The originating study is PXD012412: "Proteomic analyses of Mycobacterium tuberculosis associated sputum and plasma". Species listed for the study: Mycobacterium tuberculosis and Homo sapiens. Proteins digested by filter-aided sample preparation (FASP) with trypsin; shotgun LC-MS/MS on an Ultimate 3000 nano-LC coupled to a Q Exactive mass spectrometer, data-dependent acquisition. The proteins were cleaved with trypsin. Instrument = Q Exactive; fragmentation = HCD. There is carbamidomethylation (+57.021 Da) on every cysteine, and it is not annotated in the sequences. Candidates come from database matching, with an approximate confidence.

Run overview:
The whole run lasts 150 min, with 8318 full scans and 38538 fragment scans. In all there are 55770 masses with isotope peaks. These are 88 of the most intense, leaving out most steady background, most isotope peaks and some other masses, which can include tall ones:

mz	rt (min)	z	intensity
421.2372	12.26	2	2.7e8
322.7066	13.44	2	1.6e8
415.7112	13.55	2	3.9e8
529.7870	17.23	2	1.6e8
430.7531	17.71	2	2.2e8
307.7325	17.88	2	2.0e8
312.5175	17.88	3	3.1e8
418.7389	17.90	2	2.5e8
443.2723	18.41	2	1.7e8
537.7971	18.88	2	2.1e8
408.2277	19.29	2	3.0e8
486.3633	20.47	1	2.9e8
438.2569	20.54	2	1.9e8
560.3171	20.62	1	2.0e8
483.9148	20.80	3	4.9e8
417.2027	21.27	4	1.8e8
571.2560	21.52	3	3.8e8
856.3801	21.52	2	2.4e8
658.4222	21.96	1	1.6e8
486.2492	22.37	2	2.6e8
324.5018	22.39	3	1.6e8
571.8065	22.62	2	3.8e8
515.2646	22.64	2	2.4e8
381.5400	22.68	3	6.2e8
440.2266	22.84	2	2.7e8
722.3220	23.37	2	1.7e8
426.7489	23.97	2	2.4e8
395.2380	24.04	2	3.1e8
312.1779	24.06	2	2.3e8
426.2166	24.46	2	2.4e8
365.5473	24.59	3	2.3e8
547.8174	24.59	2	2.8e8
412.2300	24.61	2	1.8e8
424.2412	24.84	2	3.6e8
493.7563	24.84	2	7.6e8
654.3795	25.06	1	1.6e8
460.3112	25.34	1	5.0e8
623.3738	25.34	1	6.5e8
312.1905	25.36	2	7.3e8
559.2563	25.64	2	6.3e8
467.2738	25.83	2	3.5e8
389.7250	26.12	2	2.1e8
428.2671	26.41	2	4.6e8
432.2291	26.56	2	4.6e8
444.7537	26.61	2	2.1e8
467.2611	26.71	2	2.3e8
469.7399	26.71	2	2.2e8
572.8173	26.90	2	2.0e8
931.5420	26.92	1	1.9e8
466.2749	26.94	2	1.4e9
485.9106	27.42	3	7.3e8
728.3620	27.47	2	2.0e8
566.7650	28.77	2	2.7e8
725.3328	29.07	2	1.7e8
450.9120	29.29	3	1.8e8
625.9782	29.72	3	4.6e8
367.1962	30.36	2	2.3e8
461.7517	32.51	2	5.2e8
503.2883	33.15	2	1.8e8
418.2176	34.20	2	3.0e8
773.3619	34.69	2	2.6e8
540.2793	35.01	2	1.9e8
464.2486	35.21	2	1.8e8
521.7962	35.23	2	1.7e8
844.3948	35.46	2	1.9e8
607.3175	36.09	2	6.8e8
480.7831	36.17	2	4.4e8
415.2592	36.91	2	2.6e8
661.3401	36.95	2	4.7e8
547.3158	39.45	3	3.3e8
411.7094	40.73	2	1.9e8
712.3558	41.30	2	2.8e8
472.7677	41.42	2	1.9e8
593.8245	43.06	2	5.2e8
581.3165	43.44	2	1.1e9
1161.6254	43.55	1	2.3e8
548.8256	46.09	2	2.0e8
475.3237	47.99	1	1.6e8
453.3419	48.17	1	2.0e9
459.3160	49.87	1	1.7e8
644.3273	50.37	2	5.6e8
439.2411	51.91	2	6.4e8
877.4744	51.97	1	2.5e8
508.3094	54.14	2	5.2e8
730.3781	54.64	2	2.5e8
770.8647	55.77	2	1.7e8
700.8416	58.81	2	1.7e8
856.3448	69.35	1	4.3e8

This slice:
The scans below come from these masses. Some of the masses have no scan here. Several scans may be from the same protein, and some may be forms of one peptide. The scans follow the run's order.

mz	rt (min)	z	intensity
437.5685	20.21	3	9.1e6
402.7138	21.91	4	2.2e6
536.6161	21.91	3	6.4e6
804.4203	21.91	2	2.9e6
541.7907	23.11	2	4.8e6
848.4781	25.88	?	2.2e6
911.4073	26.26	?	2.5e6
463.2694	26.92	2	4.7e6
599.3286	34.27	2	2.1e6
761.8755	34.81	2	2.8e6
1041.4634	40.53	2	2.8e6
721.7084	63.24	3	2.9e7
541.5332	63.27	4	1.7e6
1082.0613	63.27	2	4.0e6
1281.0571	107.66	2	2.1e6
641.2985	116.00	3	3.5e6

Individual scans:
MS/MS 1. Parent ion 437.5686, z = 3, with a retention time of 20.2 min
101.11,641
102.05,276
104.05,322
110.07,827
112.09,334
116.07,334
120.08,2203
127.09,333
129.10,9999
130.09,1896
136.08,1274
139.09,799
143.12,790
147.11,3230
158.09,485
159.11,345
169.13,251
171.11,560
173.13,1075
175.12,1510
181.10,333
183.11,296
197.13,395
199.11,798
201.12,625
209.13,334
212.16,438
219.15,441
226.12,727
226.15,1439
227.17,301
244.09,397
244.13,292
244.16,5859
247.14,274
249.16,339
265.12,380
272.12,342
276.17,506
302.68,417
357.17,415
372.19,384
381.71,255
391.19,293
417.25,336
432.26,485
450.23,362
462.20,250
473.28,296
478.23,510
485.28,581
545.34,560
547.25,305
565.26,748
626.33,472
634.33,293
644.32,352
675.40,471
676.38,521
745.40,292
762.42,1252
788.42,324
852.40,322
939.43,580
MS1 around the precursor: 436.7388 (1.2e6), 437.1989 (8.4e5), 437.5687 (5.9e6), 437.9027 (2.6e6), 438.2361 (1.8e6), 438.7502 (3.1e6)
Matched peaks: y1 147.11, y2 244.16, y1-H2O 129.10, y1-NH3 130.09, y2-H2O 226.15, b2-NH3 199.11, b4-H2O 372.19, b5-H2O 485.28, a1 101.11, internal SSFK 450.23, internal SFKD 478.23, imm F 120.08
Sequence: KSSSISSFKDPK
Chance of being right: 60%
Other candidates: something unlisted 40%
Protein: Plastin-2 (LCP1, P13796), if the peptide is right

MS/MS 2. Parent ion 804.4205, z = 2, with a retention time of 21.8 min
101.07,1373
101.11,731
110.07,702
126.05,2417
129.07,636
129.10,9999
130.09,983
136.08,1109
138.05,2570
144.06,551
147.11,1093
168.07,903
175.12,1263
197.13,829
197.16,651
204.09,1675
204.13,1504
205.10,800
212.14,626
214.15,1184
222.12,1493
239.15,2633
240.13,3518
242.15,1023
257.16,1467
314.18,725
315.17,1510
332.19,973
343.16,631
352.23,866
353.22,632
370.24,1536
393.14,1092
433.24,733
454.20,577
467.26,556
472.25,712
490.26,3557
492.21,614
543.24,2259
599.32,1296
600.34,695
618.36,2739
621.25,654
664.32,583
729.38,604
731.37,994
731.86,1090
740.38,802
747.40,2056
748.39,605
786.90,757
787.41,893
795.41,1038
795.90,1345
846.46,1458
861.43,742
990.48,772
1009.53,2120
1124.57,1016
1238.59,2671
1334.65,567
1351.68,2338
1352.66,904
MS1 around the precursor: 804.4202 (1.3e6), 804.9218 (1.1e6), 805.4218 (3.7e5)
Matched peaks: y1 147.11, y2 204.13, y3 332.19, y4 433.24, y5 490.26, y6 618.36, y7 747.40, y8 846.46, y9 1009.53, y10 1124.57, y11 1238.59, y12 1351.68, y13²⁺ 740.38, b2 257.16, b3 370.24, b5 599.32, b7 861.43, b8 990.48, b13²⁺ 731.37, y1-H2O 129.10, y1-NH3 130.09, y3-H2O 314.18, y3-NH3 315.17, y5-H2O 472.25, y6-H2O 600.34, y7-H2O 729.38, y12-NH3 1334.65, y13-NH3²⁺ 731.86, b2-H2O 239.15, b2-NH3 240.13, b3-H2O 352.23, b3-NH3 353.22, b4-NH3 467.26, a1 101.11, parent-H2O²⁺ 795.41, parent-NH3²⁺ 795.90, internal QI-CO 214.15, internal QI 242.15, internal IND 343.16, internal NDY 393.14, imm Q 101.07, imm Y 136.08
Sequence: KQINDYVEKGTQGK
Chance of being right: 99%
Other candidates: n/a
Protein: Alpha-1-antitrypsin (SERPINA1, P01009)

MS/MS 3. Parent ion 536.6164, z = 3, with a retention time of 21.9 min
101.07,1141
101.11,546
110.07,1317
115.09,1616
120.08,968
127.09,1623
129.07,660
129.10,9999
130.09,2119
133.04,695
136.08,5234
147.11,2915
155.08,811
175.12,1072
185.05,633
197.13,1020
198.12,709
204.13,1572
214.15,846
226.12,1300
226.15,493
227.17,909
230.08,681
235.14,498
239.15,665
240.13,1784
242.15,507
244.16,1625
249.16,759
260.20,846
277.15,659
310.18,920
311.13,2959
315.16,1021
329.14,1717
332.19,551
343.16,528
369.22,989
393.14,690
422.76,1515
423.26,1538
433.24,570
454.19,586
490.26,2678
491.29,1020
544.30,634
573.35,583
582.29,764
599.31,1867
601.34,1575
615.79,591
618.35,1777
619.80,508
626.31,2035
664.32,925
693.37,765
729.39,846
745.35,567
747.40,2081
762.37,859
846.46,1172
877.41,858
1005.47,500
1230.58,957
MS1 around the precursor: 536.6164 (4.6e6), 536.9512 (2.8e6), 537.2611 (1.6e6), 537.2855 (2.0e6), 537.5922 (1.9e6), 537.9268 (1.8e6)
Same neutral mass as scan 2, in a different charge state and at about the same time. Shared peaks include that scan's y1, y2, y3, y4, y5, y6, y7 and y8.
Matched peaks: y1 147.11, y2 204.13, y3 332.19, y4 433.24, y5 490.26, y6 618.35, y7 747.40, y8 846.46, y11²⁺ 619.80, b5 599.31, b6 762.37, y1-H2O 129.10, y1-NH3 130.09, y3-NH3 315.16, y7-H2O 729.39, b2-H2O 239.15, b2-NH3 240.13, b2-H2O²⁺ 120.08, b5-NH3 582.29, b6-NH3 745.35, a1 101.11, internal IND 343.16, internal NDY 393.14, imm Q 101.07, imm Y 136.08
Sequence: KQINDYVEKGTQGK
Chance of being right: 99%
Other candidates: n/a
Protein: Alpha-1-antitrypsin (SERPINA1, P01009)

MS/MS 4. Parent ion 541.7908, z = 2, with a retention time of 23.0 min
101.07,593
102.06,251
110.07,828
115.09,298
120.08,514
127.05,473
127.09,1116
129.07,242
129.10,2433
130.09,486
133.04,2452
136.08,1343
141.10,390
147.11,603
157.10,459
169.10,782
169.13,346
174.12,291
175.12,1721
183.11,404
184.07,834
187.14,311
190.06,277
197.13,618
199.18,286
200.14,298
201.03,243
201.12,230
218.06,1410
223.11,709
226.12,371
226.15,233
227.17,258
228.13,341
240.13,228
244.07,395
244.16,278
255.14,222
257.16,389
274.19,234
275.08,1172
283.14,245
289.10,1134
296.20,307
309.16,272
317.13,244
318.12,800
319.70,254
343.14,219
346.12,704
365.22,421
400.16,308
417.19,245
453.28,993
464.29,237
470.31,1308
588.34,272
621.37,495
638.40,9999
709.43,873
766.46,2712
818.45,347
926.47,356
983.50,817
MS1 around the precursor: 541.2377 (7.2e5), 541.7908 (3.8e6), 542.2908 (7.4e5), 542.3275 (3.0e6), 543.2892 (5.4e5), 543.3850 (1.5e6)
Matched peaks: y1 175.12, y2 274.19, y4 470.31, y6 638.40, y6²⁺ 319.70, y7 709.43, y8 766.46, y10 983.50, b2 157.10, b3 317.13, y2-NH3 257.16, y4-NH3 453.28, y6-NH3 621.37, a2 129.10, internal GA-CO 101.07, internal GA 129.07, internal AP-CO 141.10, internal AP 169.10, internal PV-CO 169.13, internal GC-CO 190.06, internal PV 197.13, internal GC 218.06, internal GAP 226.12, internal APA 240.13, internal GCG 275.08, internal CGA 289.10, internal PVV 296.20, internal GCGA 346.12, internal PAPV 365.22, internal PAPVV 464.29, imm C(cam) 133.04
Sequence: VGCGAPAPVVR
Chance of being right: 99%
Other candidates: n/a
Protein: Lactoperoxidase (LPO, P22079)

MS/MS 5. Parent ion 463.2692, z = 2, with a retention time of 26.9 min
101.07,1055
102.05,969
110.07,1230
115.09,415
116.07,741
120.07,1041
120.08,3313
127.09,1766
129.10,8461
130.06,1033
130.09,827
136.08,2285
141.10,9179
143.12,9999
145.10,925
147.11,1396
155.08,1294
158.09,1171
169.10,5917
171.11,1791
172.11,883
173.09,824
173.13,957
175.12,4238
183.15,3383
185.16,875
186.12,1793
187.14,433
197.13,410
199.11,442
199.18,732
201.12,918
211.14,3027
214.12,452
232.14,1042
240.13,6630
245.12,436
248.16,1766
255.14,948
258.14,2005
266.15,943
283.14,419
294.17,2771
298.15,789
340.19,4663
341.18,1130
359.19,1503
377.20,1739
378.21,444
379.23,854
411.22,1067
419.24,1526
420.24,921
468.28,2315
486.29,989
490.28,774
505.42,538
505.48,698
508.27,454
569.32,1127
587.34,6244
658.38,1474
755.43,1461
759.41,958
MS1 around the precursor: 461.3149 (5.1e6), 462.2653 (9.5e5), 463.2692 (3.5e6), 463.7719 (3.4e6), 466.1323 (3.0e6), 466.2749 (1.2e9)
Matched peaks: y1 120.07, y2 248.16, y3 377.20, y4 490.28, y5 587.34, y5²⁺ 294.17, y6 658.38, y7 755.43, y7²⁺ 378.21, b2 171.11, y1-H2O 102.05, y3-H2O 359.19, y5-H2O 569.32, a2 143.12, internal PAP 266.15, internal PIE 340.19, internal LPAP 379.23, internal APIE 411.22, internal PIEK 468.28, internal PAPIE 508.27
Sequence: GLPAPIEKT
Chance of being right: 99%
Other candidates: n/a
Protein: Immunoglobulin heavy constant gamma 2 (IGHG2, P01859)

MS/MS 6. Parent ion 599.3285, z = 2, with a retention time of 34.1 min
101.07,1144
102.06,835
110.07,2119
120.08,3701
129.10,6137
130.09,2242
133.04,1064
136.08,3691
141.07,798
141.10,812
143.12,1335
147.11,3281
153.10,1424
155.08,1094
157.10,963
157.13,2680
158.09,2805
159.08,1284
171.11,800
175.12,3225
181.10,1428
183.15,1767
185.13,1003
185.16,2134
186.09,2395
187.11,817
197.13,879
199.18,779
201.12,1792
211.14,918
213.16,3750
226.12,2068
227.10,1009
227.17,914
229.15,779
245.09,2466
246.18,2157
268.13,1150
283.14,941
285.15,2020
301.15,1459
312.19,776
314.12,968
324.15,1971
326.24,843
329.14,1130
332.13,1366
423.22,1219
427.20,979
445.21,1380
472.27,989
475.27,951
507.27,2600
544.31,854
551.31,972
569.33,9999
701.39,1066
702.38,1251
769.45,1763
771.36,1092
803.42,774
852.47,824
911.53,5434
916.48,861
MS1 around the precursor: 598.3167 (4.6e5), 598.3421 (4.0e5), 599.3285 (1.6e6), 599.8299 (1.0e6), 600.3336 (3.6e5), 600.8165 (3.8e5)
Matched peaks: y1 147.11, y2 246.18, y4 472.27, y5 569.33, y8 916.48, y9²⁺ 507.27, b2 185.13, y1-H2O 129.10, y1-NH3 130.09, y2-NH3 229.15, y5-H2O 551.31, y9-CH4SO²⁺ 475.27, a2 157.13, internal PM(ox)S-H2O 314.12, internal PPE 324.15, internal PM(ox)S 332.13, internal PPEV 423.22, internal IPM(ox)S 445.21, imm E 102.06
Sequence: AIPM(ox)SIPPEVK
Chance of being right: 99%
Other candidates: n/a
Protein: Alpha-1-antitrypsin (SERPINA1, P01009)

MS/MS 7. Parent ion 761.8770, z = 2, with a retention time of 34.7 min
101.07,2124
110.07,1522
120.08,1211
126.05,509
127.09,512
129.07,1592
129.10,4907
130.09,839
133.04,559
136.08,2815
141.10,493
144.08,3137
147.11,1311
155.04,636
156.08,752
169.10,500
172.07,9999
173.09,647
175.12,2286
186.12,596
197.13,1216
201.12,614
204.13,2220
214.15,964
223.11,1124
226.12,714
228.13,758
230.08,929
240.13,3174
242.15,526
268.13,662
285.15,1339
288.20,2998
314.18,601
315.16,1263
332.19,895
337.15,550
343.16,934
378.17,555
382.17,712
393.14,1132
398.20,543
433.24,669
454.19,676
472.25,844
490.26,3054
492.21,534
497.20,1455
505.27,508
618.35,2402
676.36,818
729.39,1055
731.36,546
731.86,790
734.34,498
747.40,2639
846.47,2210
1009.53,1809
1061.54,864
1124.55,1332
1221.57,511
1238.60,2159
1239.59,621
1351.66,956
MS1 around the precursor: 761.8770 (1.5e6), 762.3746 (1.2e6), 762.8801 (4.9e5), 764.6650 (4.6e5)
Relative to scan 2, this peptide measures about 85.09 Da lighter. Shared peaks include scan 2's y4, y5, y6, y7, y8, y9, y10 and y11. Shifted by that mass: scan 2's b2 to 172.07 (b1 here), b3 to 285.15 (b2 here).
Matched peaks: y1 147.11, y2 204.13, y3 332.19, y4 433.24, y5 490.26, y6 618.35, y7 747.40, y8 846.47, y9 1009.53, y9²⁺ 505.27, y10 1124.55, y11 1238.60, b1 172.07, b2 285.15, y1-H2O 129.10, y1-NH3 130.09, y2-H2O 186.12, y3-H2O 314.18, y3-NH3 315.16, y5-H2O 472.25, y7-H2O 729.39, y11-NH3 1221.57, b2-NH3 268.13, b3-NH3 382.17, b4-NH3 497.20, a1 144.08, internal IN 228.13, internal ND 230.08, internal IND 343.16, internal DYV 378.17, internal NDY 393.14, internal NDYV 492.21, imm Q 101.07, imm Y 136.08
Sequence: (carb)-QINDYVEKGTQGK
Chance of being right: 75%
Other candidates: something unlisted 25%
Protein: Alpha-1-antitrypsin (SERPINA1, P01009), if the peptide is right

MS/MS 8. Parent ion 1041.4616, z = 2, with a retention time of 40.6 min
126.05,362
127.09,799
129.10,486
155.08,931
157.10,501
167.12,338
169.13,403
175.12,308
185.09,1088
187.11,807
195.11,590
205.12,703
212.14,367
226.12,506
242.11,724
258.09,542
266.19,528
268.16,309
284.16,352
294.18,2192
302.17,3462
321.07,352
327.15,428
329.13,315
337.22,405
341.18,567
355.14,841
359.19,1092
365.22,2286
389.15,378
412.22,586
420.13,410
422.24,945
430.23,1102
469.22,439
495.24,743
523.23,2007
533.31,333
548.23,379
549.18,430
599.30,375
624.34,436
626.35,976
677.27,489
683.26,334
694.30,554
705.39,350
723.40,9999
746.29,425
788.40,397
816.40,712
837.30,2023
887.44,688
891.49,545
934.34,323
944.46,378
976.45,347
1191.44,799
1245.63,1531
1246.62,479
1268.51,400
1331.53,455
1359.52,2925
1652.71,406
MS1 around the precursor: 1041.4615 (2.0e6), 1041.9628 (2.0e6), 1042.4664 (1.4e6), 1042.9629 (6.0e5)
Matched peaks: y2 205.12, y3 302.17, y4 359.19, y5 430.23, y7 626.35, y8 723.40, y10 891.49, y13 1245.63, b4 548.23, b5 677.27, b6 837.30, b9 1191.44, b11 1359.52, y2-H2O 187.11, y3-H2O 284.16, y4-H2O 341.18, y5-H2O 412.22, y8-H2O 705.39, a11 1331.53, internal GP-CO 127.09, internal GP 155.08, internal PS-CO 157.10, internal PP-CO 167.12, internal PS 185.09, internal PP 195.11, internal AGP 226.12, internal GPS 242.11, internal CP 258.09, internal PVA 268.16, internal PPV 294.18, internal CC 321.07, internal CPA 329.13, internal CPP 355.14, internal APPV 365.22, internal CVE 389.15, internal CCV 420.13, internal PPVAG 422.24, internal PPCPA 523.23, internal PAPPVA 533.31, internal CCVE 549.18
Sequence: KCCVECPPCPAPPVAGPSV
Chance of being right: 99%
Other candidates: n/a
Protein: Immunoglobulin heavy constant gamma 2 (IGHG2, P01859)

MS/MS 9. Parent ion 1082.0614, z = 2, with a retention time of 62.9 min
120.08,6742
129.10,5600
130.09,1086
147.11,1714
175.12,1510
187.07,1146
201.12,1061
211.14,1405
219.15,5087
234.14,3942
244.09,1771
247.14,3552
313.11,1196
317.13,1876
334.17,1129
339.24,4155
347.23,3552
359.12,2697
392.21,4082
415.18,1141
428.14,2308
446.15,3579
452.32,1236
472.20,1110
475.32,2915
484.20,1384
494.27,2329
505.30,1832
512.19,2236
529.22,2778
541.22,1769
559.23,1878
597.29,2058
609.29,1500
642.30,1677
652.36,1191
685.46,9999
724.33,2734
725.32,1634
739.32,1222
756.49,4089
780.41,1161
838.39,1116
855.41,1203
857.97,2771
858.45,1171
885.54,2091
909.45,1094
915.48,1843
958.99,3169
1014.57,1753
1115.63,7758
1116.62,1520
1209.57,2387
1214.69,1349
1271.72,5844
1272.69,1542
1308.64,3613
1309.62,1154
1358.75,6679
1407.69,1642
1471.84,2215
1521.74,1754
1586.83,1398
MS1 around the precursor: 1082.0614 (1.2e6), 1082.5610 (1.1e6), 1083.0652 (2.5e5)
Matched peaks: y1 147.11, y2 234.14, y3 347.23, y4 475.32, y6 685.46, y7 756.49, y8 885.54, y9 1014.57, y10 1115.63, y11 1214.69, y12 1271.72, y13 1358.75, y14 1471.84, y17²⁺ 857.97, y18²⁺ 915.48, y19²⁺ 958.99, b2 247.14, b3 334.17, y1-H2O 129.10, y1-NH3 130.09, a2 219.15, internal AD 187.07, internal LS 201.12, internal PL 211.14, internal N(deam)GA 244.09, internal PLK 339.24, internal N(deam)GAD 359.12, internal PLKL 452.32, imm F 120.08
Sequence: VFSN(deam)GADLSGVTEEAPLKLSK
Chance of being right: 90%
Other candidates: n/a
Protein: Alpha-1-antitrypsin (SERPINA1, P01009)

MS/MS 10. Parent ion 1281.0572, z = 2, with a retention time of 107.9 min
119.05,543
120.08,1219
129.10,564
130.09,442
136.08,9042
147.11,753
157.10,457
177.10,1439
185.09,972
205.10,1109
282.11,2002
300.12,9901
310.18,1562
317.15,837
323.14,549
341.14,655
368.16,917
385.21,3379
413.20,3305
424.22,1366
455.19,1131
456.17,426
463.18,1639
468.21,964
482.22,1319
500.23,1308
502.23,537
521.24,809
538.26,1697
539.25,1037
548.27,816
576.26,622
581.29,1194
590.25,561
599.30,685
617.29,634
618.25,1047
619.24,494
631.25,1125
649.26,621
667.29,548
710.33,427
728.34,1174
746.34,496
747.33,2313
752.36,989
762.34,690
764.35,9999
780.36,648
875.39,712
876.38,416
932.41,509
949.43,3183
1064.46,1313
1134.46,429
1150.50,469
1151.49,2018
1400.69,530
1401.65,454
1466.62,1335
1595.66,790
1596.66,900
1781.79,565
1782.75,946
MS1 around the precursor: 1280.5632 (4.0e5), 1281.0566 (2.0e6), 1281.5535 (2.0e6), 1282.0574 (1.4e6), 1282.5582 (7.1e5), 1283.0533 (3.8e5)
Matched peaks: y1 147.11, y2 310.18, y3 424.22, y4 538.26, y6 764.35, y8 949.43, y9 1064.46, y10 1151.49, y12 1466.62, y13 1595.66, b2 205.10, b3 368.16, b7 780.36, y1-H2O 129.10, y1-NH3 130.09, y4-NH3 521.24, y6-H2O 746.34, y6-NH3 747.33, y7-NH3 875.39, y8-NH3 932.41, y10-NH3 1134.46, b6-H2O 649.26, b7-H2O 762.34, a2 177.10, a7 752.36, internal PS-CO 157.10, internal PS 185.09, internal PSD-H2O 282.11, internal PSD 300.12, internal PEN 341.14, internal PSDI 413.20, internal PENN 455.19, internal YPSD 463.18, internal PSDIS 500.23, internal SVEW 502.23, internal PSDISV 599.30, imm F 120.08, imm Y 136.08, y13+i 1596.66
Sequence: GFYPSDISVEWESN(deam)GQPENNYK
Chance of being right: 98%
Other candidates: n/a
Protein: Immunoglobulin heavy constant gamma 2 (IGHG2, P01859)

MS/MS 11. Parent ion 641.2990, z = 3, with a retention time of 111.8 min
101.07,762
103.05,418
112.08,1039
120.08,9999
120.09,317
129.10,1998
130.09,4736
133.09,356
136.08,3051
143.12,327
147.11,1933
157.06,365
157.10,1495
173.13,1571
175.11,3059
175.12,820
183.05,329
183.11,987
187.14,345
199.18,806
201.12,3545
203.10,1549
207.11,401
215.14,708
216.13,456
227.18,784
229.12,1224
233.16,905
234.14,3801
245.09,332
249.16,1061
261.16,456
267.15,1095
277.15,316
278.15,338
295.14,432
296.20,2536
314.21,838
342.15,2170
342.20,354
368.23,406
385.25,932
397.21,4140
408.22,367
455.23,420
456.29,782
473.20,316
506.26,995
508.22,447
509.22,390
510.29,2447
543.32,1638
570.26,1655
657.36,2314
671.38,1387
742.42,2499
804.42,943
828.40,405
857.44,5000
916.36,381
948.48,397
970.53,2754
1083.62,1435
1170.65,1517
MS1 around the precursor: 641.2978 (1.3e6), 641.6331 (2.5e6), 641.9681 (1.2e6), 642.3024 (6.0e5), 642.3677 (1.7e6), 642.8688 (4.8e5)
Matched peaks: y1 147.11, y2 234.14, y4 510.29, y5 657.36, y6 804.42, y8 948.48, b2 203.10, b4 397.21, y1-H2O 129.10, y1-NH3 130.09, y2-H2O 216.13, a2 175.11, internal LD-CO 201.12, internal LD 229.12, internal FL-CO 233.16, internal PM(ox) 245.09, internal LY-CO 249.16, internal FL 261.16, internal FF-CO 267.15, internal LY 277.15, internal FF 295.14, internal PPM(ox) 342.15, internal FFL 408.22, internal PPM(ox)L 455.23, internal PPM(ox)LD 570.26, imm F 120.08, imm Y 136.08
Sequence: TTPPM(ox)LDSDGSFFLYSK
Chance of being right: 98%
Other candidates: n/a
Protein: Immunoglobulin heavy constant gamma 2 (IGHG2, P01859) (or a close relative)

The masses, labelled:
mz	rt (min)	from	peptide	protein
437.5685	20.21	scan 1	KSSSISSFKDPK (uncertain)	LCP1, if the peptide is right
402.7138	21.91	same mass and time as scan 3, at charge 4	KQINDYVEKGTQGK	SERPINA1
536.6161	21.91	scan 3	KQINDYVEKGTQGK	SERPINA1
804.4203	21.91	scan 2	KQINDYVEKGTQGK	SERPINA1
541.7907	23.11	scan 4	VGCGAPAPVVR	LPO
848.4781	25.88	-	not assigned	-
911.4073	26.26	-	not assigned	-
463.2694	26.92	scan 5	GLPAPIEKT	IGHG2
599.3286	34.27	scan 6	AIPM(ox)SIPPEVK	SERPINA1
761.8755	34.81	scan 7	(carb)-QINDYVEKGTQGK (uncertain)	SERPINA1, if the peptide is right
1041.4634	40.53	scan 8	KCCVECPPCPAPPVAGPSV	IGHG2
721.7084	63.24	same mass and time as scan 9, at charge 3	VFSN(deam)GADLSGVTEEAPLKLSK	SERPINA1
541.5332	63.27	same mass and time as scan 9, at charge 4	VFSN(deam)GADLSGVTEEAPLKLSK	SERPINA1
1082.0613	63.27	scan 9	VFSN(deam)GADLSGVTEEAPLKLSK	SERPINA1
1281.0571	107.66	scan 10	GFYPSDISVEWESN(deam)GQPENNYK	IGHG2
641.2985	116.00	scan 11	TTPPM(ox)LDSDGSFFLYSK	IGHG2 (or a close relative)

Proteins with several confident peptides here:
- Scans 2, 3, 6 and 9: 3 peptides of Alpha-1-antitrypsin (SERPINA1, P01009). These scans cover residues 179-192, 335-355 and 379-389 of its 418 residues. Scan 7 may belong here too.
- Scans 5, 8, 10 and 11: 4 peptides of Immunoglobulin heavy constant gamma 2 (IGHG2, P01859). These scans cover residues 101-119, 206-214 and 250-288 of its 395 residues. 1 of the peptides could also come from a close relative.